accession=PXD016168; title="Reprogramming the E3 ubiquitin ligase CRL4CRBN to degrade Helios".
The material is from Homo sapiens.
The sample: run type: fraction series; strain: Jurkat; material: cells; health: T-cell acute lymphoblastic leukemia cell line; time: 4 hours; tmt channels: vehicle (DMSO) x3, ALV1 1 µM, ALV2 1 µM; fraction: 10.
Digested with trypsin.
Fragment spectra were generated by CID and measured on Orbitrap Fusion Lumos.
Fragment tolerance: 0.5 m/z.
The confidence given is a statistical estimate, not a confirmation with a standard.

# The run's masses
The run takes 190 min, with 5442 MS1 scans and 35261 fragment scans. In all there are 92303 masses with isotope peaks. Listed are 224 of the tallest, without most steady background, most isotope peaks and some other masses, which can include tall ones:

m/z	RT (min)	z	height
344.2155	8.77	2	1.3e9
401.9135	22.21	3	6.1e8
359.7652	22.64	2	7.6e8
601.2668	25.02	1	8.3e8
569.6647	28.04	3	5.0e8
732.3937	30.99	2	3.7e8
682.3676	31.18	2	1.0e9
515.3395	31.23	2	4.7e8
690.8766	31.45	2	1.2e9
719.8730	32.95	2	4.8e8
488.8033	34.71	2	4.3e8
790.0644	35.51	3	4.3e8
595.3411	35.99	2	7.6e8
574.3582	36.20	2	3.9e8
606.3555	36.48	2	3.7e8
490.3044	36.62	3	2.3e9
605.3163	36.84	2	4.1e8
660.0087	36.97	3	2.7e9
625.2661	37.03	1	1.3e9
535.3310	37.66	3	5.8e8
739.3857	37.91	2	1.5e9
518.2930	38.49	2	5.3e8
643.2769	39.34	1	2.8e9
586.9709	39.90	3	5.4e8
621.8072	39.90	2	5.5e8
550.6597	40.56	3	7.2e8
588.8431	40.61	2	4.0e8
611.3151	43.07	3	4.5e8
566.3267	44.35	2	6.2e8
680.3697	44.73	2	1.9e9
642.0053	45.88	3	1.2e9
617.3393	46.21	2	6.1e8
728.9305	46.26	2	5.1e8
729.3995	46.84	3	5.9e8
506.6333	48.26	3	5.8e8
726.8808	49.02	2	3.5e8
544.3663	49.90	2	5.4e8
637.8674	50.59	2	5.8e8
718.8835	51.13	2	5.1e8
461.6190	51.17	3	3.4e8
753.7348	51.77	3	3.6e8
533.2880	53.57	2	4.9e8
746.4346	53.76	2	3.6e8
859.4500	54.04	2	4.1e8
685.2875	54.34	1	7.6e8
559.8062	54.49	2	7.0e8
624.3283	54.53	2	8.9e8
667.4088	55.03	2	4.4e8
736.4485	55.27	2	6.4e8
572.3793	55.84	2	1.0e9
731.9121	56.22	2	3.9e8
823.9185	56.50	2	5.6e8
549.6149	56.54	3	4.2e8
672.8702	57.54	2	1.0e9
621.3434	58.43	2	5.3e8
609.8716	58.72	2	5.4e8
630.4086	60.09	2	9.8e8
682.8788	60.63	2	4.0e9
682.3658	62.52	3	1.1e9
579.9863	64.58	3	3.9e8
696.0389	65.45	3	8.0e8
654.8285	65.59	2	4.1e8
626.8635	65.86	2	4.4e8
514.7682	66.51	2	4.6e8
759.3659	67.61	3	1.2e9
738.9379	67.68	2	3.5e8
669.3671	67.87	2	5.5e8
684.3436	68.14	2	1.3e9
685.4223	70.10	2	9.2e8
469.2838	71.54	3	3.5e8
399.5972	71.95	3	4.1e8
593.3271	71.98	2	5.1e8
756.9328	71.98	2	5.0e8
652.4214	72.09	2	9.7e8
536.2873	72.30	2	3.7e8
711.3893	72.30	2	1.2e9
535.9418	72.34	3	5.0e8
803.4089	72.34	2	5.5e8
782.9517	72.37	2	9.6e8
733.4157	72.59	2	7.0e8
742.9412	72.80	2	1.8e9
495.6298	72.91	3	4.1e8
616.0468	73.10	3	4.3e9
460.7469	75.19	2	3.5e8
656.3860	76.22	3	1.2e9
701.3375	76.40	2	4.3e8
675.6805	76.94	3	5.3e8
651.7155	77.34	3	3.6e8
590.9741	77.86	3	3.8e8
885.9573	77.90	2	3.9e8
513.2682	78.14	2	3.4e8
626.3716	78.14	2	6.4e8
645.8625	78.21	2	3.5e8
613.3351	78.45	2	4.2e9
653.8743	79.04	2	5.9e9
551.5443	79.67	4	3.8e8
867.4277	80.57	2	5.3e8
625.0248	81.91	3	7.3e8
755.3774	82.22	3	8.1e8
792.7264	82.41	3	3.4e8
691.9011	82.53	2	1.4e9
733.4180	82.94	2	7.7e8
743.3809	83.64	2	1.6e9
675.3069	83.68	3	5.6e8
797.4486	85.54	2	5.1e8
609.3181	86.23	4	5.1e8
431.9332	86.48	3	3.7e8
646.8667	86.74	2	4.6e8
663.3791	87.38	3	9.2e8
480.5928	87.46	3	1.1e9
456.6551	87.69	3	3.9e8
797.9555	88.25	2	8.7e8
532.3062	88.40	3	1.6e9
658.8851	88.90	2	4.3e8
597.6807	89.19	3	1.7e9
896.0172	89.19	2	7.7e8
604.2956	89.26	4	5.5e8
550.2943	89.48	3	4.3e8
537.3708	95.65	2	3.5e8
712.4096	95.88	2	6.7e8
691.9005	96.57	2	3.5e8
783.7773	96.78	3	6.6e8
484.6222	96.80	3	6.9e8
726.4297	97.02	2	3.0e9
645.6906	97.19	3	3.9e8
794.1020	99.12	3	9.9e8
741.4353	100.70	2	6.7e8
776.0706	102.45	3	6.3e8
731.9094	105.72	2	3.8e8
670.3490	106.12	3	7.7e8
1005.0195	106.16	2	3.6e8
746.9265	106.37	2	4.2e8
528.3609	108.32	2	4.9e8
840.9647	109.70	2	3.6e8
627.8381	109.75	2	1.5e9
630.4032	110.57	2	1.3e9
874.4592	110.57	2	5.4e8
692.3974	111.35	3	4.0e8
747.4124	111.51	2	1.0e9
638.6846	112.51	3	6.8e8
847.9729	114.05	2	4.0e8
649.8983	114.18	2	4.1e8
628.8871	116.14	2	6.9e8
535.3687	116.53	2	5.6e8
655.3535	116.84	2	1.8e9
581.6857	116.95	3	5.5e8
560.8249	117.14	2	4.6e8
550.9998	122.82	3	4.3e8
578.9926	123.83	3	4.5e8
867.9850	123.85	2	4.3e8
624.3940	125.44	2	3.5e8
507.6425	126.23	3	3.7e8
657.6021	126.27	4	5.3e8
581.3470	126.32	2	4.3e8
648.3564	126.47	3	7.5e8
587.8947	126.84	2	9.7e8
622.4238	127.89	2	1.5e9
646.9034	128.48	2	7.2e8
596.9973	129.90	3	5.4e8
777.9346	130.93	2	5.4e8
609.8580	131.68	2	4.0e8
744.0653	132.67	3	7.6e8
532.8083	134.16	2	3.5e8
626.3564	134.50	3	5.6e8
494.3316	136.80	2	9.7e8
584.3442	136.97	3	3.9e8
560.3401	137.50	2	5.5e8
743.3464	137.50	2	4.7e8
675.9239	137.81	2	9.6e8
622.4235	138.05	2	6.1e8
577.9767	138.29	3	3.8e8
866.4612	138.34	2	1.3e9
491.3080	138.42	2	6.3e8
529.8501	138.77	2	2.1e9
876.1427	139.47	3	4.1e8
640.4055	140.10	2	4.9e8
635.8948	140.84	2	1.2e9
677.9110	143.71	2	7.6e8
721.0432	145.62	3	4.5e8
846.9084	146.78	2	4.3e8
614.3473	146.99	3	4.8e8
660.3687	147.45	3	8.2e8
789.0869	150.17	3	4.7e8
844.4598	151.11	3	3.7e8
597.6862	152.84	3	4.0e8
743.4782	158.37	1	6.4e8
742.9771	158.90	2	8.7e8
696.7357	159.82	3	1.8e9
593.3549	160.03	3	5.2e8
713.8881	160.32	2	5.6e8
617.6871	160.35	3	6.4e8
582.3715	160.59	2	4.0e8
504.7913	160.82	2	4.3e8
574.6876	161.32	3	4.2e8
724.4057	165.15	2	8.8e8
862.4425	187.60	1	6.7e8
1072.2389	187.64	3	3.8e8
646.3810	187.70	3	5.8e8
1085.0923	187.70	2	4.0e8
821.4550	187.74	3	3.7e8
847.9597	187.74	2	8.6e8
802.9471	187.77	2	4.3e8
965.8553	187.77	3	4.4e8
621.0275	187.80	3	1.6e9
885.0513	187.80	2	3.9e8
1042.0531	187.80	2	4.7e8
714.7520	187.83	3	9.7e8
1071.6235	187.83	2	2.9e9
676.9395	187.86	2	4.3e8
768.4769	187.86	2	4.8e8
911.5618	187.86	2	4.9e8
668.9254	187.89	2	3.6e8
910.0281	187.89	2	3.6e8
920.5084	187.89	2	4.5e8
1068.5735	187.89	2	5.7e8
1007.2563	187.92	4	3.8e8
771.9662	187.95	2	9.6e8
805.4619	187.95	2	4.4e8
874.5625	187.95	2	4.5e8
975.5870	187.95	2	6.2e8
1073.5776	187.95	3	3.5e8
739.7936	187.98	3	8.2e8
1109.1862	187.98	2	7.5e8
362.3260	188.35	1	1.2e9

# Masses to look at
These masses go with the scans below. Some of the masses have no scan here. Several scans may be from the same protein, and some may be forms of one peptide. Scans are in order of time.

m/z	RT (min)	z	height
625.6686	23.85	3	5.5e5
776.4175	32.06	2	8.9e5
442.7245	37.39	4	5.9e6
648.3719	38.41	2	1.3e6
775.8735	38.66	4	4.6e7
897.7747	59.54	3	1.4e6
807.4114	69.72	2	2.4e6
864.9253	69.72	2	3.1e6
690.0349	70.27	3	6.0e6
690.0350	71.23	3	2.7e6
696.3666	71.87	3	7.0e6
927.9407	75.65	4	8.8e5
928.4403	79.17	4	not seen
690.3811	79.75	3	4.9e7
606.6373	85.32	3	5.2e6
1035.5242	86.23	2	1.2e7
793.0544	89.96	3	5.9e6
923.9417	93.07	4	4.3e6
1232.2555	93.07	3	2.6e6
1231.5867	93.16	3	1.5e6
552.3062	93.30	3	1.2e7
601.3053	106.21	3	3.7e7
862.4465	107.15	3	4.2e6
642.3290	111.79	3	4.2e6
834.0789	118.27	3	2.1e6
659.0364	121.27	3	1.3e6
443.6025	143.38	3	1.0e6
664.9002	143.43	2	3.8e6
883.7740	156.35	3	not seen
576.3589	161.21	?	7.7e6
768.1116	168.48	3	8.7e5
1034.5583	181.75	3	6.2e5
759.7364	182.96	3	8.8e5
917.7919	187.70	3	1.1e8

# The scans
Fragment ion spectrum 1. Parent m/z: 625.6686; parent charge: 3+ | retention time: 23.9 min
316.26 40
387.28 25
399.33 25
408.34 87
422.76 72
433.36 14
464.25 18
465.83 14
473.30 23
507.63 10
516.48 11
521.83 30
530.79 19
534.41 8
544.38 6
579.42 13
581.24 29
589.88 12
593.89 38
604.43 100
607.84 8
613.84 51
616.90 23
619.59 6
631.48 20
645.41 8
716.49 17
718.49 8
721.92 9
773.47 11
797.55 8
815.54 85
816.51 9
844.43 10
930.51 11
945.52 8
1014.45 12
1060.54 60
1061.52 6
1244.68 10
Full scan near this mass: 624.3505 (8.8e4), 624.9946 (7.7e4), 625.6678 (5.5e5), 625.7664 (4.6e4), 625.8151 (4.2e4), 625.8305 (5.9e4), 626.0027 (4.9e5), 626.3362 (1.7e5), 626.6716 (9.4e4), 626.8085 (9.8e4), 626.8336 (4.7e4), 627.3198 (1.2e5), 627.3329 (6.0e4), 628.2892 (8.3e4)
Top hit: (+229.16)-GAESAAGATDPSPTGK(+229.16) [confident, 99%]
From: Zinc finger protein 575 (ZNF575, Q86XF7)
Explained peaks: [(433.36, "y2"), (534.41, "y3"), (631.48, "y4"), (316.26, "y4(2+)"), (718.49, "y5"), (815.54, "y6"), (408.34, "y6(2+)"), (930.51, "y7"), (465.83, "y7(2+)"), (516.48, "y8(2+)"), (645.41, "b5"), (716.49, "b6"), (773.47, "b7"), (387.28, "b7(2+)"), (844.43, "b8"), (422.76, "b8(2+)"), (945.52, "b9"), (473.30, "b9(2+)"), (1060.54, "b10"), (530.79, "b10(2+)"), (579.42, "b11(2+)"), (1244.68, "b12"), (721.92, "b14(2+)"), (797.55, "y6-18"), (464.25, "b9-18(2+)"), (521.83, "b10-18(2+)"), (613.84, "b12-18(2+)"), (816.51, "y6 13C"), (1061.52, "b10 13C")]

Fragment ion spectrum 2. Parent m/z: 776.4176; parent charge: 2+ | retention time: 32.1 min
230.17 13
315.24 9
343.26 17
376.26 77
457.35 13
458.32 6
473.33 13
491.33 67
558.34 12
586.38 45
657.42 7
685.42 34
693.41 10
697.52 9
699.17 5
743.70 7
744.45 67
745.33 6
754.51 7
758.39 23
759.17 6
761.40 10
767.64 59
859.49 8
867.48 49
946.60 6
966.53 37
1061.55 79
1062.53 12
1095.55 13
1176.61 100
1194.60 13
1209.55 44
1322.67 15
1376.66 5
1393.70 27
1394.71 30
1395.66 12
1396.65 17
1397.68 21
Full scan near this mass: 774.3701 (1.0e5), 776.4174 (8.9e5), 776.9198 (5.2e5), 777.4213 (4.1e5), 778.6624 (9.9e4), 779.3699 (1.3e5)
Top hit: (+229.16)-INEVSSSDDK(+229.16) [confident, 99%]
From: Ornithine decarboxylase (ODC1, P11926)
Explained peaks: [(376.26, "y1"), (491.33, "y2"), (693.41, "y4"), (867.48, "y6"), (966.53, "y7"), (1095.55, "y8"), (1209.55, "y9"), (343.26, "b1"), (457.35, "b2"), (586.38, "b3"), (685.42, "b4"), (859.49, "b6"), (946.60, "b7"), (1061.55, "b8"), (1176.61, "b9"), (473.33, "y2-18"), (754.51, "b5-18"), (315.24, "a1"), (558.34, "a3"), (657.42, "a4"), (767.64, "p-18(2+)"), (1062.53, "b8 13C")]

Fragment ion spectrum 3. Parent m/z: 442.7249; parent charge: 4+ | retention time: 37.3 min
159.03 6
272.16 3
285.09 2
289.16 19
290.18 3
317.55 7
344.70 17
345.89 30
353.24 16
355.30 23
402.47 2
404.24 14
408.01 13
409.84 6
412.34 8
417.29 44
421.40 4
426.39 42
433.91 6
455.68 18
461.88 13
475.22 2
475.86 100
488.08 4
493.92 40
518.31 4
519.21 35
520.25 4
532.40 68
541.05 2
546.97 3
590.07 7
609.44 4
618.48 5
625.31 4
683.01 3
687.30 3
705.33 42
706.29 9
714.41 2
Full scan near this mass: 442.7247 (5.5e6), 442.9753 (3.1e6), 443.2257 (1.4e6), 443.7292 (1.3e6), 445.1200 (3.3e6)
Top hit: (+229.16)-PSHYHVLWDDNR [confident, 99%]
From: Protein argonaute-2 (AGO2, Q9UKV8)
Explained peaks: [(289.16, "y2"), (404.24, "y3"), (519.21, "y4"), (705.33, "y5"), (353.24, "y5(2+)"), (409.84, "y6(2+)"), (609.44, "y9(2+)"), (714.41, "b4"), (426.39, "b5(2+)"), (475.86, "b6(2+)"), (532.40, "b7(2+)"), (355.30, "b7(3+)"), (625.31, "b8(2+)"), (683.01, "b9(2+)"), (455.68, "b9(3+)"), (493.92, "b10(3+)"), (272.16, "y2-17"), (687.30, "y5-18"), (159.03, "immonium W"), (520.25, "y4 13C"), (706.29, "y5 13C")]

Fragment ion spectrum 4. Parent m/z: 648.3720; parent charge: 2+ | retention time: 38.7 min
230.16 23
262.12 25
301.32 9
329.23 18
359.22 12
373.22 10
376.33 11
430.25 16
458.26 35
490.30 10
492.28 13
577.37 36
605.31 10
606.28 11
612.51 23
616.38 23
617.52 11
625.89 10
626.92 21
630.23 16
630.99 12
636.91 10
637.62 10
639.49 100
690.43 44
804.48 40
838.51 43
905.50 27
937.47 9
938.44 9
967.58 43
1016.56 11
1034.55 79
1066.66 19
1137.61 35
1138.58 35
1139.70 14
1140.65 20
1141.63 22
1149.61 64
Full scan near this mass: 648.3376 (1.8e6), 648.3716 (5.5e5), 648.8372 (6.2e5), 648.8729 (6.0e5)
Top hit: (+229.16)-VEGGSFNK(+229.16) [confident, 98%]
From: Isoform Alpha-2 of Protein phosphatase 1A (PPM1A, P35813-2)
Explained peaks: [(376.33, "y1"), (490.30, "y2"), (637.62, "y3"), (838.51, "y6"), (967.58, "y7"), (329.23, "b1"), (458.26, "b2"), (359.22, "y1-17"), (301.32, "a1"), (430.25, "a2"), (639.49, "p-18(2+)")]

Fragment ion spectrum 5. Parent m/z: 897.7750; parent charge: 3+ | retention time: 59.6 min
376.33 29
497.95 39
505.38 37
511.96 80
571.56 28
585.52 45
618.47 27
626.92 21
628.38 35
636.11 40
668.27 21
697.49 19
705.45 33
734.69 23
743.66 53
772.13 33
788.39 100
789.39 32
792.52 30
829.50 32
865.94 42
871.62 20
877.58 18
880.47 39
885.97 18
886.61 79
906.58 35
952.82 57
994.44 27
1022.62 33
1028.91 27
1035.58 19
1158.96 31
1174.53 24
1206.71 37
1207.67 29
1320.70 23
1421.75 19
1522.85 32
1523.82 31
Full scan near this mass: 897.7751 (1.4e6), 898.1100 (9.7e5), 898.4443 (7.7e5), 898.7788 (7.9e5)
Top hit: (+229.16)-DSPVC(+57.02)PHFTTNGNENSSIEK(+229.16) [confident, 99%]
From: Lipopolysaccharide-responsive and beige-like anchor protein (LRBA, P50851)
Explained peaks: [(376.33, "y1"), (505.38, "y2"), (618.47, "y3"), (705.45, "y4"), (792.52, "y5"), (906.58, "y6"), (1035.58, "y7"), (1206.71, "y9"), (1320.70, "y10"), (1421.75, "y11"), (1522.85, "y12"), (952.82, "y15(2+)"), (1174.53, "y19(2+)"), (628.38, "b4"), (788.39, "b5"), (1022.62, "b7"), (511.96, "b7(2+)"), (585.52, "b8(2+)"), (636.11, "b9(2+)"), (743.66, "b11(2+)"), (772.13, "b12(2+)"), (994.44, "b16(2+)"), (1158.96, "b19(2+)"), (626.92, "b9-18(2+)"), (734.69, "b11-18(2+)"), (1028.91, "b17-18(2+) or b17-17(2+)"), (789.39, "b5 13C"), (1207.67, "y9 13C"), (1523.82, "y12 13C")]

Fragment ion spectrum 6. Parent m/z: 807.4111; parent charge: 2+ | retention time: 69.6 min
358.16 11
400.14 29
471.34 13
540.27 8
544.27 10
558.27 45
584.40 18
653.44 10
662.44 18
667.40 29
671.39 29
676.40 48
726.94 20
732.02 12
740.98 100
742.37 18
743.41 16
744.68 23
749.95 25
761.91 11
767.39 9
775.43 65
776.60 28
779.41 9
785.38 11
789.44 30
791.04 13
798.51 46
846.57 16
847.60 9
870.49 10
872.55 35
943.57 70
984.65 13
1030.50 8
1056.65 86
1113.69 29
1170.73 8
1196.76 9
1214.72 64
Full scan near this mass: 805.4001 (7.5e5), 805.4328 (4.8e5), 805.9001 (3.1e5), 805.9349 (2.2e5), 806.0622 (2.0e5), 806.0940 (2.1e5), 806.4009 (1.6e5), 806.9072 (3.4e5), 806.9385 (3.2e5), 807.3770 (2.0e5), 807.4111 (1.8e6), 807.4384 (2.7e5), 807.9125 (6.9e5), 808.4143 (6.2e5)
Top hit: (+229.16)-QLLC(+57.02)GAAIGTHED [confident, 99%]
From: Inosine-5'-monophosphate dehydrogenase 2 (IMPDH2, P12268)
Explained peaks: [(400.14, "y3"), (558.27, "y5"), (671.39, "y6"), (742.37, "y7"), (870.49, "y9"), (1030.50, "y10"), (358.16, "b1"), (471.34, "b2"), (584.40, "b3"), (872.55, "b6"), (943.57, "b7"), (1056.65, "b8"), (1113.69, "b9"), (1214.72, "b10"), (676.40, "b11(2+)"), (740.98, "b12(2+)"), (540.27, "y5-18"), (1196.76, "b10-18"), (798.51, "p-18(2+)")]

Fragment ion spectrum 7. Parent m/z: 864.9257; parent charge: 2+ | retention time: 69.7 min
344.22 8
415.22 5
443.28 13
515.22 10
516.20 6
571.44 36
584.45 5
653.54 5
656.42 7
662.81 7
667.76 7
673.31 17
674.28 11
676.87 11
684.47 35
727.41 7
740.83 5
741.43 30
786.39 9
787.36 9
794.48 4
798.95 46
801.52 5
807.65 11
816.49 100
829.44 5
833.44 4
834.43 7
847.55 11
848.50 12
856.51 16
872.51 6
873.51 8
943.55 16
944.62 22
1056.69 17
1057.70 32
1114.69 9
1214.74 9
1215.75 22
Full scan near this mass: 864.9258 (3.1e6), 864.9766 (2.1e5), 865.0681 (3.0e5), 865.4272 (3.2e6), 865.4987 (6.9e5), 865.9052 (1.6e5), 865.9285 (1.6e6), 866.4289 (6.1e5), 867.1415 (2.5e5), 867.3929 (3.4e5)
Against scan 6, the neutral mass is about 115.03 Da heavier. The two peak together, so the shorter may have broken off the longer in the ion source. The peaks in common include that scan's b3, b6, b7, b8 and b10. Moved by the same mass: that scan's y3 to 515.22 (y4 here), y5 to 673.31 (y6 here), y6 to 786.39 (y7 here).
Top hit: (+229.16)-QLLC(+57.02)GAAIGTHEDD [confident, 99%]
From: Inosine-5'-monophosphate dehydrogenase 2 (IMPDH2, P12268)
Explained peaks: [(515.22, "y4"), (673.31, "y6"), (786.39, "y7"), (584.45, "b3"), (801.52, "b5"), (872.51, "b6"), (943.55, "b7"), (1056.69, "b8"), (1214.74, "b10"), (727.41, "b4-17"), (443.28, "a2")]

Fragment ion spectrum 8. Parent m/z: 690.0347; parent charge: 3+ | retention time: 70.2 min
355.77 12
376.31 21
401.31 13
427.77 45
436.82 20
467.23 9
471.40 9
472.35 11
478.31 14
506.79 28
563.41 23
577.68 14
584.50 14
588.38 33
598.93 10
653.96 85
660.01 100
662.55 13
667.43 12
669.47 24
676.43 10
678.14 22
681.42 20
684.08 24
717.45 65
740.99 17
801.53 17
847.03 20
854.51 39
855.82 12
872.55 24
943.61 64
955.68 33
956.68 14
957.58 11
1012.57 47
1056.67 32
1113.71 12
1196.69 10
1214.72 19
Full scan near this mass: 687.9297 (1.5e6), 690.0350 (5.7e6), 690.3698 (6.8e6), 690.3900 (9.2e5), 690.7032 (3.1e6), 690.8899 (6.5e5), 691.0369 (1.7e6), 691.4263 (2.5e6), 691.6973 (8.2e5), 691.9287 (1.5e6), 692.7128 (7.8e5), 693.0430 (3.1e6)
Top hit: (+229.16)-QLLC(+57.02)GAAIGTHEDD(-18.01)K(+229.16) [possible, 45%]; or (+229.16)-QLLC(+57.02)GAAIGTHED(-18.01)DK(+229.16) [possible, 45%]
The site of the modification is ambiguous.
From: Inosine-5'-monophosphate dehydrogenase 2 (IMPDH2, P12268)
Explained peaks (top candidate): [(376.31, "y1"), (588.38, "y3"), (717.45, "y4"), (854.51, "y5"), (427.77, "y5(2+)"), (955.68, "y6"), (478.31, "y6(2+)"), (1012.57, "y7"), (506.79, "y7(2+)"), (563.41, "y8(2+)"), (1196.69, "y9"), (855.82, "y14(2+)"), (471.40, "b2"), (584.50, "b3"), (801.53, "b5"), (401.31, "b5(2+)"), (872.55, "b6"), (943.61, "b7"), (472.35, "b7(2+)"), (1056.67, "b8"), (1113.71, "b9"), (1214.72, "b10"), (676.43, "b11(2+)"), (740.99, "b12(2+)"), (653.96, "y11-18(2+)"), (667.43, "b11-18(2+)"), (598.93, "y9(2+) or b10-18(2+)"), (847.03, "b14(2+) or y14-18(2+)"), (684.08, "p-18(3+)"), (956.68, "y6 13C")]

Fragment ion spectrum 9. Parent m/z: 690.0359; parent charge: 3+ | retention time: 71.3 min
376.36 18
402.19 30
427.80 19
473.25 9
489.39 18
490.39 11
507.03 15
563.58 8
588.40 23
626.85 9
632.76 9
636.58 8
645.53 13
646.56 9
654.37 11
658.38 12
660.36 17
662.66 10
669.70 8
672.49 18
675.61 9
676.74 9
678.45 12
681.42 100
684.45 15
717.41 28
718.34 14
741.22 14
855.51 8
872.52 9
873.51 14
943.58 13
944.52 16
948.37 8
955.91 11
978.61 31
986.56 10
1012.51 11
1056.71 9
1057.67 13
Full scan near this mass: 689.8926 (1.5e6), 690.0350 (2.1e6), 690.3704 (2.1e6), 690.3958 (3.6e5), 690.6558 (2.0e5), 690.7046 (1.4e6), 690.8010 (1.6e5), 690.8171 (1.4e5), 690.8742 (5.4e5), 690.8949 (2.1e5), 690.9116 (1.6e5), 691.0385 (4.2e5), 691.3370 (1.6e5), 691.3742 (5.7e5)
Relative to scan 7, the neutral mass is about 339.25 Da heavier. The peaks in common include that scan's b6, b7 and b8. Moved by the same mass: scan 7's y6 to 1012.51 (y7 here).
Top hit: (+229.16)-QLLC(+57.02)GAAIGTHEDD(-18.01)K(+229.16) [likely, 75%]; or (+229.16)-QLLC(+57.02)GAAIGTHED(-18.01)DK(+229.16) [unlikely, 10%]
The site of the modification is ambiguous.
From: Inosine-5'-monophosphate dehydrogenase 2 (IMPDH2, P12268)
Explained peaks (top candidate): [(376.36, "y1"), (473.25, "y2"), (588.40, "y3"), (717.41, "y4"), (1012.51, "y7"), (507.03, "y7(2+)"), (563.58, "y8(2+)"), (872.52, "b6"), (943.58, "b7"), (1056.71, "b8"), (676.74, "b11(2+)"), (741.22, "b12(2+)"), (855.51, "b6-17"), (718.34, "y4 13C")]

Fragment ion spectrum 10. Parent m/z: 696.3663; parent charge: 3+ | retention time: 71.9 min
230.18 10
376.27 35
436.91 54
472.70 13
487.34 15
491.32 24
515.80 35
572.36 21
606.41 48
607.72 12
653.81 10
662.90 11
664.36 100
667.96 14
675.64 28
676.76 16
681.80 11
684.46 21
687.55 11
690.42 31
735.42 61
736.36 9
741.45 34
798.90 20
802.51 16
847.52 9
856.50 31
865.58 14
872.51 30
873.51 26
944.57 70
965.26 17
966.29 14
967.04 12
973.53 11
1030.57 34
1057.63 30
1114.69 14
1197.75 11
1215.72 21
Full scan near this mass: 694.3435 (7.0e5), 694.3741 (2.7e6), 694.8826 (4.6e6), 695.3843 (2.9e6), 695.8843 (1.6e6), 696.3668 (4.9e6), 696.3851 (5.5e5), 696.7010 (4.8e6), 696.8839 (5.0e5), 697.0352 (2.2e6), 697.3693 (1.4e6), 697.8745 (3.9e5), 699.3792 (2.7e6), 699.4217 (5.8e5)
Compared with scan 6, the neutral mass is about 473.27 Da heavier. Shared peaks include scan 6's b12(2+). Moved by the same mass: that scan's b2 to 944.57 (b7 here), b3 to 1057.63 (b8 here).
Top hit: (+229.16)-Q(+0.98)LLC(+57.02)GAAIGTHEDDK(+229.16) [probable, 90%]
From: Inosine-5'-monophosphate dehydrogenase 2 (IMPDH2, P12268)
Explained peaks: [(376.27, "y1"), (491.32, "y2"), (606.41, "y3"), (735.42, "y4"), (872.51, "y5"), (436.91, "y5(2+)"), (973.53, "y6"), (487.34, "y6(2+)"), (1030.57, "y7"), (515.80, "y7(2+)"), (572.36, "y8(2+)"), (607.72, "y9(2+)"), (802.51, "b5"), (944.57, "b7"), (472.70, "b7(2+)"), (1057.63, "b8"), (1114.69, "b9"), (1215.72, "b10"), (741.45, "b12(2+)"), (798.90, "b13(2+)"), (856.50, "b14(2+)"), (662.90, "y11-18(2+)"), (667.96, "b11-18(2+)"), (847.52, "b14-18(2+)"), (690.42, "p-18(3+)"), (736.36, "y4 13C")]

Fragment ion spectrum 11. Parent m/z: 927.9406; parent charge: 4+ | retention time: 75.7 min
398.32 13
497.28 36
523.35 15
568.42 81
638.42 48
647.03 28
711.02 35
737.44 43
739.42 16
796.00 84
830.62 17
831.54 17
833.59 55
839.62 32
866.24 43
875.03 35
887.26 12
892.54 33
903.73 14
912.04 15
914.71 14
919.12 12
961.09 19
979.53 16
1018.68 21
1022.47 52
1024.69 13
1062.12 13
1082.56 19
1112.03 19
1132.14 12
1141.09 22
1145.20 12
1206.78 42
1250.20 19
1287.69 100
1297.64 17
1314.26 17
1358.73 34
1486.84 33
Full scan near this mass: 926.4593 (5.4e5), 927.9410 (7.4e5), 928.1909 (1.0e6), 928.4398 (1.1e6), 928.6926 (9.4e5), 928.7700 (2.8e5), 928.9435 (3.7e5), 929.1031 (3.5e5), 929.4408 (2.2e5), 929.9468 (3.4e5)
Top hit: (+229.16)-QLPGSHSEAGVQGLSAGDDSGTMSQDTEVDM(+15.99)K(+229.16) [confident, 99%]
From: a variant or close relative of Amino acid transporter heavy chain SLC3A2 (SLC3A2, P08195)
Explained peaks: [(523.35, "y2"), (638.42, "y3"), (737.44, "y4"), (1082.56, "y7"), (1297.64, "y9"), (1145.20, "y20(2+)"), (568.42, "b3"), (647.03, "b11(2+)"), (711.02, "b12(2+)"), (739.42, "b13(2+)"), (796.00, "b14(2+)"), (839.62, "b15(2+)"), (875.03, "b16(2+)"), (903.73, "b17(2+)"), (961.09, "b18(2+)"), (1018.68, "b19(2+)"), (1062.12, "b20(2+)"), (1141.09, "b22(2+)"), (1206.78, "b23(2+)"), (1314.26, "b25(2+)"), (1486.84, "b28(2+)"), (831.54, "b6-18"), (830.62, "b15-18(2+)"), (1132.14, "b22-18(2+)")]

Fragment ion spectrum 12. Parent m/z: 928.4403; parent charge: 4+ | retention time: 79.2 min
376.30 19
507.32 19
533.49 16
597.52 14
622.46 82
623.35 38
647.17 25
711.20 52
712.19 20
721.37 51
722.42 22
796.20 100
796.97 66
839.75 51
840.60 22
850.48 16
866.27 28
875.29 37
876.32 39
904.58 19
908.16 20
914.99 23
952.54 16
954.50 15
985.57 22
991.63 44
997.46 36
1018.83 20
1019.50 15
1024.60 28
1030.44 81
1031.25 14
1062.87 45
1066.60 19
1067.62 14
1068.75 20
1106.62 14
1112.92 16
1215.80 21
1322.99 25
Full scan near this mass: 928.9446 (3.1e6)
Top hit: (+229.16)-QLPGSHSEAGVQGLSAGDDSGTM(+15.99)SQDTEVDMK(+229.16) as its M+2 isotope [likely, 70%]; or (+229.16)-QLPGSHSEAGVQ(+0.98)GLSAGDDSGTM(+15.99)SQDTEVDMK(+229.16) as its M+1 isotope [unlikely, 15%]; or (+229.16)-Q(+0.98)LPGSHSEAGVQGLSAGDDSGTM(+15.99)SQDTEVDMK(+229.16) as its M+1 isotope [unlikely, 10%]
A deamidated peptide is hard to tell from a heavier isotope of the unmodified one.
From: a variant or close relative of Amino acid transporter heavy chain SLC3A2 (SLC3A2, P08195)
Explained peaks (top candidate): [(376.30, "y1"), (507.32, "y2"), (622.46, "y3"), (721.37, "y4"), (850.48, "y5"), (1066.60, "y7"), (1322.99, "y24(2+)"), (533.49, "b8(2+)"), (597.52, "b10(2+)"), (647.17, "b11(2+)"), (711.20, "b12(2+)"), (796.20, "b14(2+)"), (839.75, "b15(2+)"), (875.29, "b16(2+)"), (1018.83, "b19(2+)"), (866.27, "b16-18(2+) or b16-17(2+)"), (623.35, "y3 13C"), (722.42, "y4 13C"), (1067.62, "y7 13C")]

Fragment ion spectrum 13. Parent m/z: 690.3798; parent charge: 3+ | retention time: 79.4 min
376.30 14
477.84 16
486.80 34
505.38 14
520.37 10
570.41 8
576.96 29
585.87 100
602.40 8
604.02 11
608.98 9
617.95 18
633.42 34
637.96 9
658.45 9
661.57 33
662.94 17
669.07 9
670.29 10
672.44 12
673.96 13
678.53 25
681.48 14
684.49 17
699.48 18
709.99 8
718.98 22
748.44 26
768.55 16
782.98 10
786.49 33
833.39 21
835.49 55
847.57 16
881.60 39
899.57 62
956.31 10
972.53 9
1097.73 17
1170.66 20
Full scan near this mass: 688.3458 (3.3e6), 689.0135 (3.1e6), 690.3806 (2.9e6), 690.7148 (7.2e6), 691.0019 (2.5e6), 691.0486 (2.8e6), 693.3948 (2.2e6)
Top hit: (+229.16)-NLLESIPTHSDQEK(+229.16) [confident, 99%]
From: AT-rich interactive domain-containing protein 4B (ARID4B, Q4LE39)
Explained peaks: [(376.30, "y1"), (505.38, "y2"), (633.42, "y3"), (748.44, "y4"), (835.49, "y5"), (972.53, "y6"), (486.80, "y6(2+)"), (1170.66, "y8"), (585.87, "y8(2+)"), (570.41, "b3"), (699.48, "b4"), (786.49, "b5"), (899.57, "b6"), (1097.73, "b8"), (617.95, "b9(2+)"), (661.57, "b10(2+)"), (718.98, "b11(2+)"), (782.98, "b12(2+)"), (847.57, "b13(2+)"), (576.96, "y8-18(2+)"), (681.48, "b4-18"), (768.55, "b5-18"), (881.60, "b6-18"), (608.98, "b9-18(2+)"), (709.99, "b11-18(2+)"), (684.49, "p-18(3+)")]

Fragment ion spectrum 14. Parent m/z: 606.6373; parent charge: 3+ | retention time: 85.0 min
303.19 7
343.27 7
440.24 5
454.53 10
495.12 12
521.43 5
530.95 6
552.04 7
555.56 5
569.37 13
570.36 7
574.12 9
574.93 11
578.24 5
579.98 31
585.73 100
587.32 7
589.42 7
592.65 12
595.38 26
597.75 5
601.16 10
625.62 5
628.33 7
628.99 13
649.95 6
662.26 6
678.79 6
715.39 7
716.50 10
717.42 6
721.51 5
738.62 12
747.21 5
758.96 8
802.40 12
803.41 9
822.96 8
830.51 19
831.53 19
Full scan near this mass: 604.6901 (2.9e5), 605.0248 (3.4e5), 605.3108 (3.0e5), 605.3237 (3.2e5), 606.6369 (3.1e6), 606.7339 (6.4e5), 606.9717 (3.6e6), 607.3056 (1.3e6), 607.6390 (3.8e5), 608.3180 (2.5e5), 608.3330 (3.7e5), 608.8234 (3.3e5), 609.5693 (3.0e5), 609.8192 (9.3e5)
Top hit: (+229.16)-IPEFNWSQM(+15.99)HQR [confident, 99%]
From: Lipopolysaccharide-responsive and beige-like anchor protein (LRBA, P50851)
Explained peaks: [(303.19, "y2"), (440.24, "y3"), (587.32, "y4"), (715.39, "y5"), (802.40, "y6"), (495.12, "y7(2+)"), (738.62, "y11(2+)"), (343.27, "b1"), (569.37, "b3"), (716.50, "b4"), (830.51, "b5"), (717.42, "b4 13C")]

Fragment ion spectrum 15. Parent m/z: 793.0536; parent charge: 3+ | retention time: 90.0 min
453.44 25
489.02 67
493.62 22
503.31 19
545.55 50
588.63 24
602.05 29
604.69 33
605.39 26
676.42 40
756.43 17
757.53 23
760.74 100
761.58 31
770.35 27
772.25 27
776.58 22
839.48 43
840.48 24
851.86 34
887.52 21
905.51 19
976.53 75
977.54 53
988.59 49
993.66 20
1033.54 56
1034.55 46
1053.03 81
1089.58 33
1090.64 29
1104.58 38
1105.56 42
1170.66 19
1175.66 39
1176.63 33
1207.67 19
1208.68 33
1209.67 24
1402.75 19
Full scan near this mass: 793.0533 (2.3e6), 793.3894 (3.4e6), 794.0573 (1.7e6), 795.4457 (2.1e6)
Top hit: (+229.16)-SADESGQ(+0.98)ALLAAGHYASDEVR [probable, 95%]
From: Spectrin alpha chain, non-erythrocytic 1 (SPTAN1, Q13813)
Explained peaks: [(605.39, "y5"), (676.42, "y6"), (839.48, "y7"), (1033.54, "y9"), (1104.58, "y10"), (1175.66, "y11"), (588.63, "y11(2+)"), (503.31, "b3"), (776.58, "b6"), (905.51, "b7"), (453.44, "b7(2+)"), (1089.58, "b9"), (602.05, "b10(2+)"), (770.35, "b14(2+)"), (851.86, "b15(2+)"), (489.02, "y8(2+) or b8(2+)"), (976.53, "y8 or b8"), (840.48, "y7 13C"), (1034.55, "y9 13C"), (1090.64, "b9 13C"), (1176.63, "y11 13C")]

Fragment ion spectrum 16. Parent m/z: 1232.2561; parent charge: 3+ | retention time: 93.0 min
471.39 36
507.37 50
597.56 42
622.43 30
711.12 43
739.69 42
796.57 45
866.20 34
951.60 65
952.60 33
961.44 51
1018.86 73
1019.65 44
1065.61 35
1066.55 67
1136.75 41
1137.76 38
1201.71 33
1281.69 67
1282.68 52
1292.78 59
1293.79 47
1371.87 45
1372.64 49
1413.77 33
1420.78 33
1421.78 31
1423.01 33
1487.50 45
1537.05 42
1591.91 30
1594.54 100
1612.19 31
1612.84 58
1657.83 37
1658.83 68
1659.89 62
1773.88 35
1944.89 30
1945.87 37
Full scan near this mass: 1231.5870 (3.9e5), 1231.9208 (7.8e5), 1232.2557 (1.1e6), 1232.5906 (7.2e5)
Top hit: (+229.16)-QLPGSHSEAGVQ(+0.98)GLSAGDDSGTMSQDTEVDMK(+229.16) as its M+1 isotope [possible, 45%]; or (+229.16)-QLPGSHSEAGVQGLSAGDDSGTMSQDTEVDMK(+229.16) as its M+2 isotope [unlikely, 25%]; or (+229.16)-QLPGSHSEAGVQGLSAGDDSGTMSQ(+0.98)DTEVDMK(+229.16) as its M+1 isotope [unlikely, 15%]
A deamidated peptide is hard to tell from a heavier isotope of the unmodified one.
From: a variant or close relative of Amino acid transporter heavy chain SLC3A2 (SLC3A2, P08195)
Explained peaks (top candidate): [(507.37, "y2"), (622.43, "y3"), (951.60, "y6"), (1066.55, "y7"), (1281.69, "y9"), (1657.83, "y13"), (1944.89, "y16"), (1201.71, "y21(2+)"), (1612.19, "y30(2+)"), (471.39, "b2"), (1065.61, "b8"), (1136.75, "b9"), (597.56, "b10(2+)"), (1292.78, "b11"), (1591.91, "b14"), (796.57, "b14(2+)"), (961.44, "b18(2+)"), (1018.86, "b19(2+)"), (1487.50, "b28(2+)"), (1537.05, "b29(2+)"), (1594.54, "b30(2+)"), (1423.01, "b27(2+) or y26(2+)"), (952.60, "y6 13C"), (1282.68, "y9 13C"), (1293.79, "b11 13C"), (1945.87, "y16 13C")]

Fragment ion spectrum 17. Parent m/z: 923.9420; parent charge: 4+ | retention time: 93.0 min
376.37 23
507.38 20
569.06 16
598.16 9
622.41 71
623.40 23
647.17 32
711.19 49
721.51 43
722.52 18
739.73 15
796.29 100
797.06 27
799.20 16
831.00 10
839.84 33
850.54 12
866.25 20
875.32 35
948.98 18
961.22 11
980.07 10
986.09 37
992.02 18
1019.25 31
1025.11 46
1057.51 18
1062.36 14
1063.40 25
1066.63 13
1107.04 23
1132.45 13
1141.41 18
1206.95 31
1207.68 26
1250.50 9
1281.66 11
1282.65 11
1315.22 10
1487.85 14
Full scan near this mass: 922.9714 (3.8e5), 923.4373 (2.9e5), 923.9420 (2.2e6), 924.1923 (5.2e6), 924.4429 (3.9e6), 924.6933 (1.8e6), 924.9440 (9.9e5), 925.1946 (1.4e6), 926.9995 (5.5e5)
Relative to scan 11, the neutral mass is about 15.99 Da lighter. The peaks in common include that scan's b13(2+), b14(2+), b15(2+), b16(2+), b18(2+), b20(2+), b22(2+) and b23(2+). Shifted by that mass: that scan's y2 to 507.38, y3 to 622.41, y4 to 721.51, y7 to 1066.63, y9 to 1281.66.
Top hit: (+229.16)-QLPGSHSEAGVQGLSAGDDSGTMSQDTEVDMK(+229.16) [confident, 99%]
From: a variant or close relative of Amino acid transporter heavy chain SLC3A2 (SLC3A2, P08195)
Explained peaks: [(376.37, "y1"), (507.38, "y2"), (622.41, "y3"), (721.51, "y4"), (850.54, "y5"), (1066.63, "y7"), (1281.66, "y9"), (569.06, "b9(2+)"), (647.17, "b11(2+)"), (711.19, "b12(2+)"), (739.73, "b13(2+)"), (796.29, "b14(2+)"), (839.84, "b15(2+)"), (875.32, "b16(2+)"), (961.22, "b18(2+)"), (1062.36, "b20(2+)"), (1141.41, "b22(2+)"), (1206.95, "b23(2+)"), (866.25, "b16-18(2+)"), (1250.50, "b24(2+) or y22(2+)"), (623.40, "y3 13C"), (722.52, "y4 13C"), (1282.65, "y9 13C")]

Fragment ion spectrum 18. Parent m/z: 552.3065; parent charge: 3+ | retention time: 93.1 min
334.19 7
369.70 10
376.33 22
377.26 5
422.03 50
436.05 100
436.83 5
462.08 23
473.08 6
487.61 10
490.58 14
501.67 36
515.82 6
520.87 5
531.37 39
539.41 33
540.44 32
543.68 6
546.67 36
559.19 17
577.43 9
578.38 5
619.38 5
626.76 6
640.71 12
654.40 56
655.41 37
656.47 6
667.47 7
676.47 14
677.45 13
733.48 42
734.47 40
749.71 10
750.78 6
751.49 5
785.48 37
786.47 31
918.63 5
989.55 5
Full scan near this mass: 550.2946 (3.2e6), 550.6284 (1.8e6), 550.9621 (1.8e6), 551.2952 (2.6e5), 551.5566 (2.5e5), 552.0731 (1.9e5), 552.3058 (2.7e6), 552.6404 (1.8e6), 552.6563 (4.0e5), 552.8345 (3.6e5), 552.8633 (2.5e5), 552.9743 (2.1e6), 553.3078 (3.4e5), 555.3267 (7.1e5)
Top hit: (+229.16)-SLFVGHMDYK(+229.16) [confident, 99%]
From: GTP-binding protein 4 (GTPBP4, Q9BZE4)
Explained peaks: [(376.33, "y1"), (539.41, "y2"), (654.40, "y3"), (785.48, "y4"), (462.08, "y5(2+)"), (490.58, "y6(2+)"), (577.43, "b3"), (676.47, "b4"), (733.48, "b5"), (436.05, "b6(2+)"), (501.67, "b7(2+)"), (559.19, "b8(2+)"), (640.71, "b9(2+)"), (546.67, "p-18(3+)"), (377.26, "y1 13C")]

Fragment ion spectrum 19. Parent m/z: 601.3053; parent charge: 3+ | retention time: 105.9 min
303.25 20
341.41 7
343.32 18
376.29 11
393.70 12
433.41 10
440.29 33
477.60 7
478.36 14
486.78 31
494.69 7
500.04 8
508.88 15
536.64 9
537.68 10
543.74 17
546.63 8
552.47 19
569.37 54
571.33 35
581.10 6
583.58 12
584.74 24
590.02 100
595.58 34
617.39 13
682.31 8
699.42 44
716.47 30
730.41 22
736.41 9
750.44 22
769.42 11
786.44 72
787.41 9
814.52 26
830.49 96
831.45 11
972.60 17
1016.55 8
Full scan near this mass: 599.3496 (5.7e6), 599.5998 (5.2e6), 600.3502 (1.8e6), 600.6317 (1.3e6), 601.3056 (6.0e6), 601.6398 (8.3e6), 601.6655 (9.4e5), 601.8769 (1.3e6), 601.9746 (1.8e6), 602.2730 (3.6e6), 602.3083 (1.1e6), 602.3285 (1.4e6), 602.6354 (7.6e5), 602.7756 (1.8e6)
Against scan 14, this peptide measures about 16.00 Da lighter. The peaks in common include scan 14's b1, b3, b4, b5, y2 and y3. Moved by the same mass, divided by the ion's charge: that scan's y4 to 571.33, y5 to 699.42, y6 to 786.44, y7(2+) to 486.78, y11(2+) to 730.41.
Top hit: (+229.16)-IPEFNWSQMHQR [confident, 99%]
From: Lipopolysaccharide-responsive and beige-like anchor protein (LRBA, P50851)
Explained peaks: [(303.25, "y2"), (440.29, "y3"), (571.33, "y4"), (699.42, "y5"), (786.44, "y6"), (393.70, "y6(2+)"), (972.60, "y7"), (486.78, "y7(2+)"), (617.39, "y9(2+)"), (730.41, "y11(2+)"), (343.32, "b1"), (569.37, "b3"), (716.47, "b4"), (830.49, "b5"), (1016.55, "b6"), (508.88, "b6(2+)"), (552.47, "b7(2+)"), (750.44, "b10(2+)"), (814.52, "b11(2+)"), (769.42, "y6-17"), (500.04, "b6-18(2+)"), (595.58, "p-18(3+)"), (787.41, "y6 13C"), (831.45, "b5 13C")]

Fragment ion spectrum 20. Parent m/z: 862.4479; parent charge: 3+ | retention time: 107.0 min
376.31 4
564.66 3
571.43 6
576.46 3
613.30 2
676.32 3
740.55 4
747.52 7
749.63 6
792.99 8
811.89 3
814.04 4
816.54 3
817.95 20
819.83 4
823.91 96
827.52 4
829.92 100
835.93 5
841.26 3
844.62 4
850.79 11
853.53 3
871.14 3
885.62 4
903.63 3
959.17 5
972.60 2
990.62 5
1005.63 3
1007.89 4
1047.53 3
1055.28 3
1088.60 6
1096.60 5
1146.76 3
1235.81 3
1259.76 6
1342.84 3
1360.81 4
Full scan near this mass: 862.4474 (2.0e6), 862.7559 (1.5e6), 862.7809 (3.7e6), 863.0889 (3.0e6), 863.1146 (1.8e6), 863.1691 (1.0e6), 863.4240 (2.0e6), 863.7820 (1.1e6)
Top hit: (+229.16)-LIDSSGSASVLTHSS(+79.97)SGNSLK(+229.16) [possible, 45%]; or (+229.16)-LIDSSGSASVLTHSSS(+79.97)GNSLK(+229.16) [possible, 45%]; or (+229.16)-LIDSSGSASVLTHS(+79.97)SSGNSLK(+229.16) [unlikely, 5%]
The site of the modification is ambiguous.
From: Oxysterol-binding protein-related protein 9 (OSBPL9, Q96SU4)
Explained peaks (top candidate): [(376.31, "y1"), (576.46, "y3"), (747.52, "y5"), (1088.60, "y8"), (571.43, "b3"), (1047.53, "b9"), (1146.76, "b10"), (1259.76, "b11"), (1360.81, "b12"), (749.63, "b13(2+)"), (792.99, "b14(2+)"), (1005.63, "b18(2+)"), (816.54, "y6-18"), (903.63, "y7-98"), (990.62, "y8-98"), (959.17, "y18-98(2+)"), (1342.84, "b12-18"), (740.55, "b13-18(2+)"), (827.52, "b15-98(2+)"), (871.14, "b16-98(2+)"), (1096.60, "b20-18(2+)"), (829.92, "p-98(3+)")]

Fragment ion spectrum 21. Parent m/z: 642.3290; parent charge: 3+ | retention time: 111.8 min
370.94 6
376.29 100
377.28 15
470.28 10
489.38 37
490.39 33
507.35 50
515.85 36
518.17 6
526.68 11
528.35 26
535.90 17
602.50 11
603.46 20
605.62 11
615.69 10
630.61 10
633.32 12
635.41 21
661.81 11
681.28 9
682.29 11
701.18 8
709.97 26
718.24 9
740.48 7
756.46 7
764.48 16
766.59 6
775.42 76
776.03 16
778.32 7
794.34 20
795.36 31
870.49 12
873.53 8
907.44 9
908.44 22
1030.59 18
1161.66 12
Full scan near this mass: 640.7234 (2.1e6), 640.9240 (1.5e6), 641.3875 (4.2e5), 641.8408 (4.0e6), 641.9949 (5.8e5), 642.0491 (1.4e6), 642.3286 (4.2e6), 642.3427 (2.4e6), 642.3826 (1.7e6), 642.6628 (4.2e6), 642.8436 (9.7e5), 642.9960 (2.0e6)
Top hit: (+229.16)-ANLIDNC(+57.02)MEQMK(+229.16) [confident, 99%]
From: Rotatin (RTTN, Q86VV8)
Explained peaks: [(376.29, "y1"), (507.35, "y2"), (635.41, "y3"), (764.48, "y4"), (756.46, "b5"), (870.49, "b6"), (1030.59, "b7"), (515.85, "b7(2+)"), (1161.66, "b8"), (709.97, "b10(2+)"), (775.42, "b11(2+)"), (489.38, "y2-18"), (766.59, "b11-18(2+)"), (528.35, "b3 or y6(2+)"), (377.28, "y1 13C")]

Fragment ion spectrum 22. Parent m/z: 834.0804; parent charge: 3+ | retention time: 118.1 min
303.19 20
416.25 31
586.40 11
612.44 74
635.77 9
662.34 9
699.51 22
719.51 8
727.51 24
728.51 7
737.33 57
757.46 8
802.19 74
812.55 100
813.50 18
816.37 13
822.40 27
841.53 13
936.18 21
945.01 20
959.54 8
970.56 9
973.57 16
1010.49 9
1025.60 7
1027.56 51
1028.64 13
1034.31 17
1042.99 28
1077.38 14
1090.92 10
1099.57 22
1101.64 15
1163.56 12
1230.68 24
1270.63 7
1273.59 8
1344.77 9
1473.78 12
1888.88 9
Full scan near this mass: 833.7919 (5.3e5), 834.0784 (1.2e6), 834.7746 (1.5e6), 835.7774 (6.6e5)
Top hit: (+229.16)-NIELIC(+57.02)Q(+0.98)ENEGENDPVLQR [likely, 80%]; or (+229.16)-N(+0.98)IELIC(+57.02)QENEGENDPVLQR [unlikely, 10%]
The site of the modification is ambiguous.
From: Microtubule-associated protein RP/EB family member 1 (MAPRE1, Q15691)
Explained peaks (top candidate): [(303.19, "y2"), (416.25, "y3"), (612.44, "y5"), (727.51, "y6"), (841.53, "y7"), (970.56, "y8"), (1027.56, "y9"), (1270.63, "y11"), (635.77, "y11(2+)"), (586.40, "b3"), (699.51, "b4"), (812.55, "b5"), (1101.64, "b7"), (1230.68, "b8"), (1344.77, "b9"), (1473.78, "b10"), (737.33, "b10(2+)"), (1888.88, "b14"), (945.01, "b14(2+)"), (1042.99, "b16(2+)"), (1099.57, "b17(2+)"), (1163.56, "b18(2+)"), (1010.49, "y9-17"), (936.18, "b14-18(2+)"), (1034.31, "b16-18(2+)"), (813.50, "b5 13C"), (1028.64, "y9 13C")]

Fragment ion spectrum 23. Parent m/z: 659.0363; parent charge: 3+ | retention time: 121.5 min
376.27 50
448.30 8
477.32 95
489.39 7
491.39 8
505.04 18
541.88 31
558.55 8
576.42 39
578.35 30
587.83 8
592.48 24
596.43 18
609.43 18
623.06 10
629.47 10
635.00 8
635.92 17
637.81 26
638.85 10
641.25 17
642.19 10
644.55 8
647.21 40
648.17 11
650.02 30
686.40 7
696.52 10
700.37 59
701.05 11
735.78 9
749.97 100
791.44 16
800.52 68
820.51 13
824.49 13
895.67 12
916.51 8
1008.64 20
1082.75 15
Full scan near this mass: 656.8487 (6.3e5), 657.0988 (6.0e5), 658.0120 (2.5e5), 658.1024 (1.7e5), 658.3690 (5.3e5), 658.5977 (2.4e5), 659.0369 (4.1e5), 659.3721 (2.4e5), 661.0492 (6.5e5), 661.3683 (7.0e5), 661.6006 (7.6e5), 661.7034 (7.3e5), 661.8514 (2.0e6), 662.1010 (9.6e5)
Top hit: (+229.16)-PQQIQALM(+15.99)DEVTK(+229.16) [confident, 99%]
From: Methionine--tRNA ligase, cytoplasmic (MARS1, P56192)
Explained peaks: [(376.27, "y1"), (477.32, "y2"), (576.42, "y3"), (820.51, "y5"), (696.52, "b4"), (824.49, "b5"), (895.67, "b6"), (448.30, "b6(2+)"), (1008.64, "b7"), (505.04, "b7(2+)"), (578.35, "b8(2+)"), (635.92, "b9(2+)"), (700.37, "b10(2+)"), (749.97, "b11(2+)"), (800.52, "b12(2+)"), (791.44, "b12-18(2+)")]

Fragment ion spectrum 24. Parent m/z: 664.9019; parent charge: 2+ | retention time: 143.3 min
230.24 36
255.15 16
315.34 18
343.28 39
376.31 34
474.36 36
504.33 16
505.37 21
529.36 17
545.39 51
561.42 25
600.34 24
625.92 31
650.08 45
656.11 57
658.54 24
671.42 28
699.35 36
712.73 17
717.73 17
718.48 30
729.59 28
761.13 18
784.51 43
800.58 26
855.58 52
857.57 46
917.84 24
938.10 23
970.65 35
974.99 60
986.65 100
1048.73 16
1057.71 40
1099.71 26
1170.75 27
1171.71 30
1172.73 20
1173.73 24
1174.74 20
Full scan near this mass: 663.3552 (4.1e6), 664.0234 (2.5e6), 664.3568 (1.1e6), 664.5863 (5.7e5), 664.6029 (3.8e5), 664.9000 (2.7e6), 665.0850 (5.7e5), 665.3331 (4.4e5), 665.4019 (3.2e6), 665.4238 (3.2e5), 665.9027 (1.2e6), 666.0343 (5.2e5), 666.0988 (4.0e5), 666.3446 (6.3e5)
Top hit: (+229.16)-LMALAAGISPR [confident, 99%]
From: Isoform 2 of ATP-dependent RNA helicase DHX30 (DHX30, Q7L2E3-2)
Explained peaks: [(529.36, "y5"), (600.34, "y6"), (671.42, "y7"), (784.51, "y8"), (855.58, "y9"), (986.65, "y10"), (343.28, "b1"), (474.36, "b2"), (545.39, "b3"), (658.54, "b4"), (729.59, "b5"), (800.58, "b6"), (857.57, "b7"), (970.65, "b8"), (1057.71, "b9"), (255.15, "y2-17"), (315.34, "a1"), (656.11, "p-18(2+)")]

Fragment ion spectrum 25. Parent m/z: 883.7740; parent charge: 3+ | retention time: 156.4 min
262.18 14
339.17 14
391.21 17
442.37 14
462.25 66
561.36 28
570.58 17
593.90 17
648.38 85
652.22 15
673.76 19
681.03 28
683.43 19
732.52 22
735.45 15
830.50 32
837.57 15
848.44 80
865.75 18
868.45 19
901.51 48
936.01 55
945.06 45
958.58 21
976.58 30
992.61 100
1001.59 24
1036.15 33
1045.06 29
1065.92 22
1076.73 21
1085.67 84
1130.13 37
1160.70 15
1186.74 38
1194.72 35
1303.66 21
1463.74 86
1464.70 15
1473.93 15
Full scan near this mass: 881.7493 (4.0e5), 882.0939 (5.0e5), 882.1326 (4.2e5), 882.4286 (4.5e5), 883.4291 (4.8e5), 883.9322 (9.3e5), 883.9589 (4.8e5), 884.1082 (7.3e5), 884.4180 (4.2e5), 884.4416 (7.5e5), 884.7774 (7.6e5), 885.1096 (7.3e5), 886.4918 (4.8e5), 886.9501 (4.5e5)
Top hit: (+229.16)-IVQLM(+15.99)QDDDC(+57.02)PLQSLSVAESR [confident, 99%]
From: Capping protein, Arp2/3 and myosin-I linker protein 2 (CARMIL2, Q6F5E8)
Explained peaks: [(262.18, "y2"), (391.21, "y3"), (462.25, "y4"), (561.36, "y5"), (648.38, "y6"), (848.44, "y8"), (976.58, "y9"), (1186.74, "y11"), (593.90, "y11(2+)"), (673.76, "y12(2+)"), (442.37, "b2"), (683.43, "b4"), (830.50, "b5"), (958.58, "b6"), (1303.66, "b9"), (1463.74, "b10"), (732.52, "b10(2+)"), (901.51, "b13(2+)"), (945.06, "b14(2+)"), (1001.59, "b15(2+)"), (1045.06, "b16(2+)"), (1130.13, "b18(2+)"), (1194.72, "b19(2+)"), (936.01, "b14-18(2+)"), (992.61, "b15-18(2+)"), (1036.15, "b16-18(2+)"), (1085.67, "b17-18(2+)"), (1160.70, "a8"), (837.57, "b12(2+) or y15-18(2+)"), (1464.70, "b10 13C")]

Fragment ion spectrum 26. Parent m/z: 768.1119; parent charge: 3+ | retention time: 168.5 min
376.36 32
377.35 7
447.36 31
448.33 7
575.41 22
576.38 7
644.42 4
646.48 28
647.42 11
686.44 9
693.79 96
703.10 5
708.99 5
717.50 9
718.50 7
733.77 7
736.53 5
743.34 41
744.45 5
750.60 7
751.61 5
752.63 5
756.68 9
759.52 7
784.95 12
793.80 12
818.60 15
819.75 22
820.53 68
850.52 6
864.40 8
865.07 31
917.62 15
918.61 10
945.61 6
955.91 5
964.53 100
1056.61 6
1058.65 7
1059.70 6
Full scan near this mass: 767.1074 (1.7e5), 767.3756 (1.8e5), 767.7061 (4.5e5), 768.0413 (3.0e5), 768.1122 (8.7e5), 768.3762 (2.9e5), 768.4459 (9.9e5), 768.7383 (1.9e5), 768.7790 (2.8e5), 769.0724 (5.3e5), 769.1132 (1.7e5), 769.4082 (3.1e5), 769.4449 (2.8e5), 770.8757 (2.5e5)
Top hit: (+229.16)-YPN(+0.98)LQVIGGNVVTAAQAK(+229.16) [probable, 90%]
From: Inosine-5'-monophosphate dehydrogenase 2 (IMPDH2, P12268)
Explained peaks: [(376.36, "y1"), (447.36, "y2"), (575.41, "y3"), (646.48, "y4"), (717.50, "y5"), (818.60, "y6"), (917.62, "y7"), (718.50, "b4"), (945.61, "b6"), (1058.65, "b7"), (693.79, "b11(2+)"), (743.34, "b12(2+)"), (793.80, "b13(2+)"), (864.40, "b15(2+)"), (377.35, "y1 13C"), (448.33, "y2 13C"), (576.38, "y3 13C"), (647.42, "y4 13C"), (918.61, "y7 13C")]

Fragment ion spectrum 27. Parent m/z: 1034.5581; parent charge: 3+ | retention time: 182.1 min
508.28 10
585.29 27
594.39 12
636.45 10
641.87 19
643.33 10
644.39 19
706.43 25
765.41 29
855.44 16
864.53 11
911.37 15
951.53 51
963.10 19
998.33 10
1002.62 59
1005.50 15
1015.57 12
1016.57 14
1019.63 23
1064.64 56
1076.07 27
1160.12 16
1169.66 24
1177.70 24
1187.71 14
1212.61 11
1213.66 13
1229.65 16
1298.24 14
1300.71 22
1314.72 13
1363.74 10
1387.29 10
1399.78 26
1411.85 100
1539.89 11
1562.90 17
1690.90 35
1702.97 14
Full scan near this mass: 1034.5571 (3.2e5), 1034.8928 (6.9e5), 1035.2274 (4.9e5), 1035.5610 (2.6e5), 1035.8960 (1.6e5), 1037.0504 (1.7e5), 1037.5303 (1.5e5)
Top hit: (+229.16)-VSLDNQEATIVYQPHLISVEEMK(+229.16) [confident, 99%]
From: Copper-transporting ATPase 1 (ATP7A, Q04656)
Explained peaks: [(636.45, "y3"), (765.41, "y4"), (864.53, "y5"), (951.53, "y6"), (1064.64, "y7"), (1177.70, "y8"), (1314.72, "y9"), (1411.85, "y10"), (706.43, "y10(2+)"), (1539.89, "y11"), (1702.97, "y12"), (1229.65, "y19(2+)"), (1387.29, "y22(2+)"), (644.39, "b4"), (1015.57, "b7"), (1187.71, "b9"), (594.39, "b9(2+)"), (1300.71, "b10"), (1399.78, "b11"), (1562.90, "b12"), (1690.90, "b13"), (963.10, "b15(2+)"), (1019.63, "b16(2+)"), (1076.07, "b17(2+)"), (1298.24, "b21(2+)"), (1363.74, "b22(2+)"), (1160.12, "b19-18(2+)")]

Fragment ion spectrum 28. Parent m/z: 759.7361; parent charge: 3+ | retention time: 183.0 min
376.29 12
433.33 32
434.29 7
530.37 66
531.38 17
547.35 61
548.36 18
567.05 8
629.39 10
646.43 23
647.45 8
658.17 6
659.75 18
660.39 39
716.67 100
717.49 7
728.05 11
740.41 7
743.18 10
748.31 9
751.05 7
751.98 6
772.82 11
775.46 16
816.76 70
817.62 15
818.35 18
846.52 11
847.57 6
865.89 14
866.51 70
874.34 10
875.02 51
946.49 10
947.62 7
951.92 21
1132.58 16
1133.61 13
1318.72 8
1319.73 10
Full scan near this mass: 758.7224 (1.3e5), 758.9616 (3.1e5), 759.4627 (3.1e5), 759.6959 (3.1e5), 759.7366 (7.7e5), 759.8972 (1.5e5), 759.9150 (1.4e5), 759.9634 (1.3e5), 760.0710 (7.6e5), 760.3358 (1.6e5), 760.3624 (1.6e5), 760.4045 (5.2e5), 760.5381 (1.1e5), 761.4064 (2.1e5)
Top hit: (+229.16)-DVTGNTEWWLAEVNGK(+229.16) [confident, 99%]
From: Dynamin-binding protein (DNMBP, Q6XZF7)
Explained peaks: [(376.29, "y1"), (433.33, "y2"), (547.35, "y3"), (646.43, "y4"), (775.46, "y5"), (846.52, "y6"), (946.49, "b7"), (1132.58, "b8"), (567.05, "b8(2+)"), (1318.72, "b9"), (659.75, "b9(2+)"), (716.67, "b10(2+)"), (816.76, "b12(2+)"), (865.89, "b13(2+)"), (951.92, "b15(2+)"), (530.37, "y3-17"), (629.39, "y4-17"), (743.18, "b11-18(2+)"), (434.29, "y2 13C"), (531.38, "y3-17 13C"), (548.36, "y3 13C"), (647.45, "y4 13C"), (847.57, "y6 13C"), (947.62, "b7 13C"), (1133.61, "b8 13C")]

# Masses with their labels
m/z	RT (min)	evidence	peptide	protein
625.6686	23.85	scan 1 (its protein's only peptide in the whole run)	(+229.16)-GAESAAGATDPSPTGK(+229.16)	ZNF575 (rests on one peptide)
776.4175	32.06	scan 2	(+229.16)-INEVSSSDDK(+229.16)	ODC1
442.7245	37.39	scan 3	(+229.16)-PSHYHVLWDDNR	AGO2
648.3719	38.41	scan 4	(+229.16)-VEGGSFNK(+229.16)	PPM1A
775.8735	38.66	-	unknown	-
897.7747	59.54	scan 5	(+229.16)-DSPVC(+57.02)PHFTTNGNENSSIEK(+229.16)	LRBA
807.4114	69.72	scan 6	(+229.16)-QLLC(+57.02)GAAIGTHED	IMPDH2
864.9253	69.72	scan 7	(+229.16)-QLLC(+57.02)GAAIGTHEDD	IMPDH2
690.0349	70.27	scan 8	(+229.16)-QLLC(+57.02)GAAIGTHEDD(-18.01)K(+229.16) (site uncertain)	IMPDH2
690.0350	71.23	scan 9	(+229.16)-QLLC(+57.02)GAAIGTHEDD(-18.01)K(+229.16) (site uncertain)	IMPDH2
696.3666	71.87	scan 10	(+229.16)-Q(+0.98)LLC(+57.02)GAAIGTHEDDK(+229.16)	IMPDH2
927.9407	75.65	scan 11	(+229.16)-QLPGSHSEAGVQGLSAGDDSGTMSQDTEVDM(+15.99)K(+229.16)	a variant or close relative of SLC3A2
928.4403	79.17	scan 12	(+229.16)-QLPGSHSEAGVQGLSAGDDSGTM(+15.99)SQDTEVDMK(+229.16) as its M+2 isotope (uncertain)	a variant or close relative of SLC3A2
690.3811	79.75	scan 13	(+229.16)-NLLESIPTHSDQEK(+229.16)	ARID4B
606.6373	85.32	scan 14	(+229.16)-IPEFNWSQM(+15.99)HQR	LRBA
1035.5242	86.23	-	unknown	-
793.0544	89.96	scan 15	(+229.16)-SADESGQ(+0.98)ALLAAGHYASDEVR	SPTAN1
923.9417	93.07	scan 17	(+229.16)-QLPGSHSEAGVQGLSAGDDSGTMSQDTEVDMK(+229.16)	a variant or close relative of SLC3A2
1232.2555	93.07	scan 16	(+229.16)-QLPGSHSEAGVQ(+0.98)GLSAGDDSGTMSQDTEVDMK(+229.16) as its M+1 isotope (uncertain)	a variant or close relative of SLC3A2
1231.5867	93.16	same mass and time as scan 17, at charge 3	(+229.16)-QLPGSHSEAGVQGLSAGDDSGTMSQDTEVDMK(+229.16)	a variant or close relative of SLC3A2
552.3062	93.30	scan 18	(+229.16)-SLFVGHMDYK(+229.16)	GTPBP4
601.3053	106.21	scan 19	(+229.16)-IPEFNWSQMHQR	LRBA
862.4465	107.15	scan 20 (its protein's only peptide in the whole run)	(+229.16)-LIDSSGSASVLTHSS(+79.97)SGNSLK(+229.16) (site uncertain)	OSBPL9 (rests on one peptide)
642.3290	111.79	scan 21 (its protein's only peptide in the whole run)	(+229.16)-ANLIDNC(+57.02)MEQMK(+229.16)	RTTN (rests on one peptide)
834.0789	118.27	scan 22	(+229.16)-NIELIC(+57.02)Q(+0.98)ENEGENDPVLQR (site uncertain)	MAPRE1
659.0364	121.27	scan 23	(+229.16)-PQQIQALM(+15.99)DEVTK(+229.16)	MARS1
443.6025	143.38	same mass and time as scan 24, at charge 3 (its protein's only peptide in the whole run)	(+229.16)-LMALAAGISPR	DHX30 (rests on one peptide)
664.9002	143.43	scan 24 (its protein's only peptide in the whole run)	(+229.16)-LMALAAGISPR	DHX30 (rests on one peptide)
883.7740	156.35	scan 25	(+229.16)-IVQLM(+15.99)QDDDC(+57.02)PLQSLSVAESR	CARMIL2
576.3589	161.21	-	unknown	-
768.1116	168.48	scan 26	(+229.16)-YPN(+0.98)LQVIGGNVVTAAQAK(+229.16)	IMPDH2
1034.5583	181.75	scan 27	(+229.16)-VSLDNQEATIVYQPHLISVEEMK(+229.16)	ATP7A
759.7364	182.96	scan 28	(+229.16)-DVTGNTEWWLAEVNGK(+229.16)	DNMBP
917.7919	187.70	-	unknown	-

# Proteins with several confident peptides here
- Scans 5, 14 and 19: 2 peptides of Lipopolysaccharide-responsive and beige-like anchor protein (LRBA, P50851). These scans cover residues 978-997 and 1306-1317 of its 2863 residues.
- Scans 6, 7, 8, 9, 10 and 26: 4 peptides of Inosine-5'-monophosphate dehydrogenase 2 (IMPDH2, P12268). These scans cover residues 243-257 and 294-311 of its 514 residues.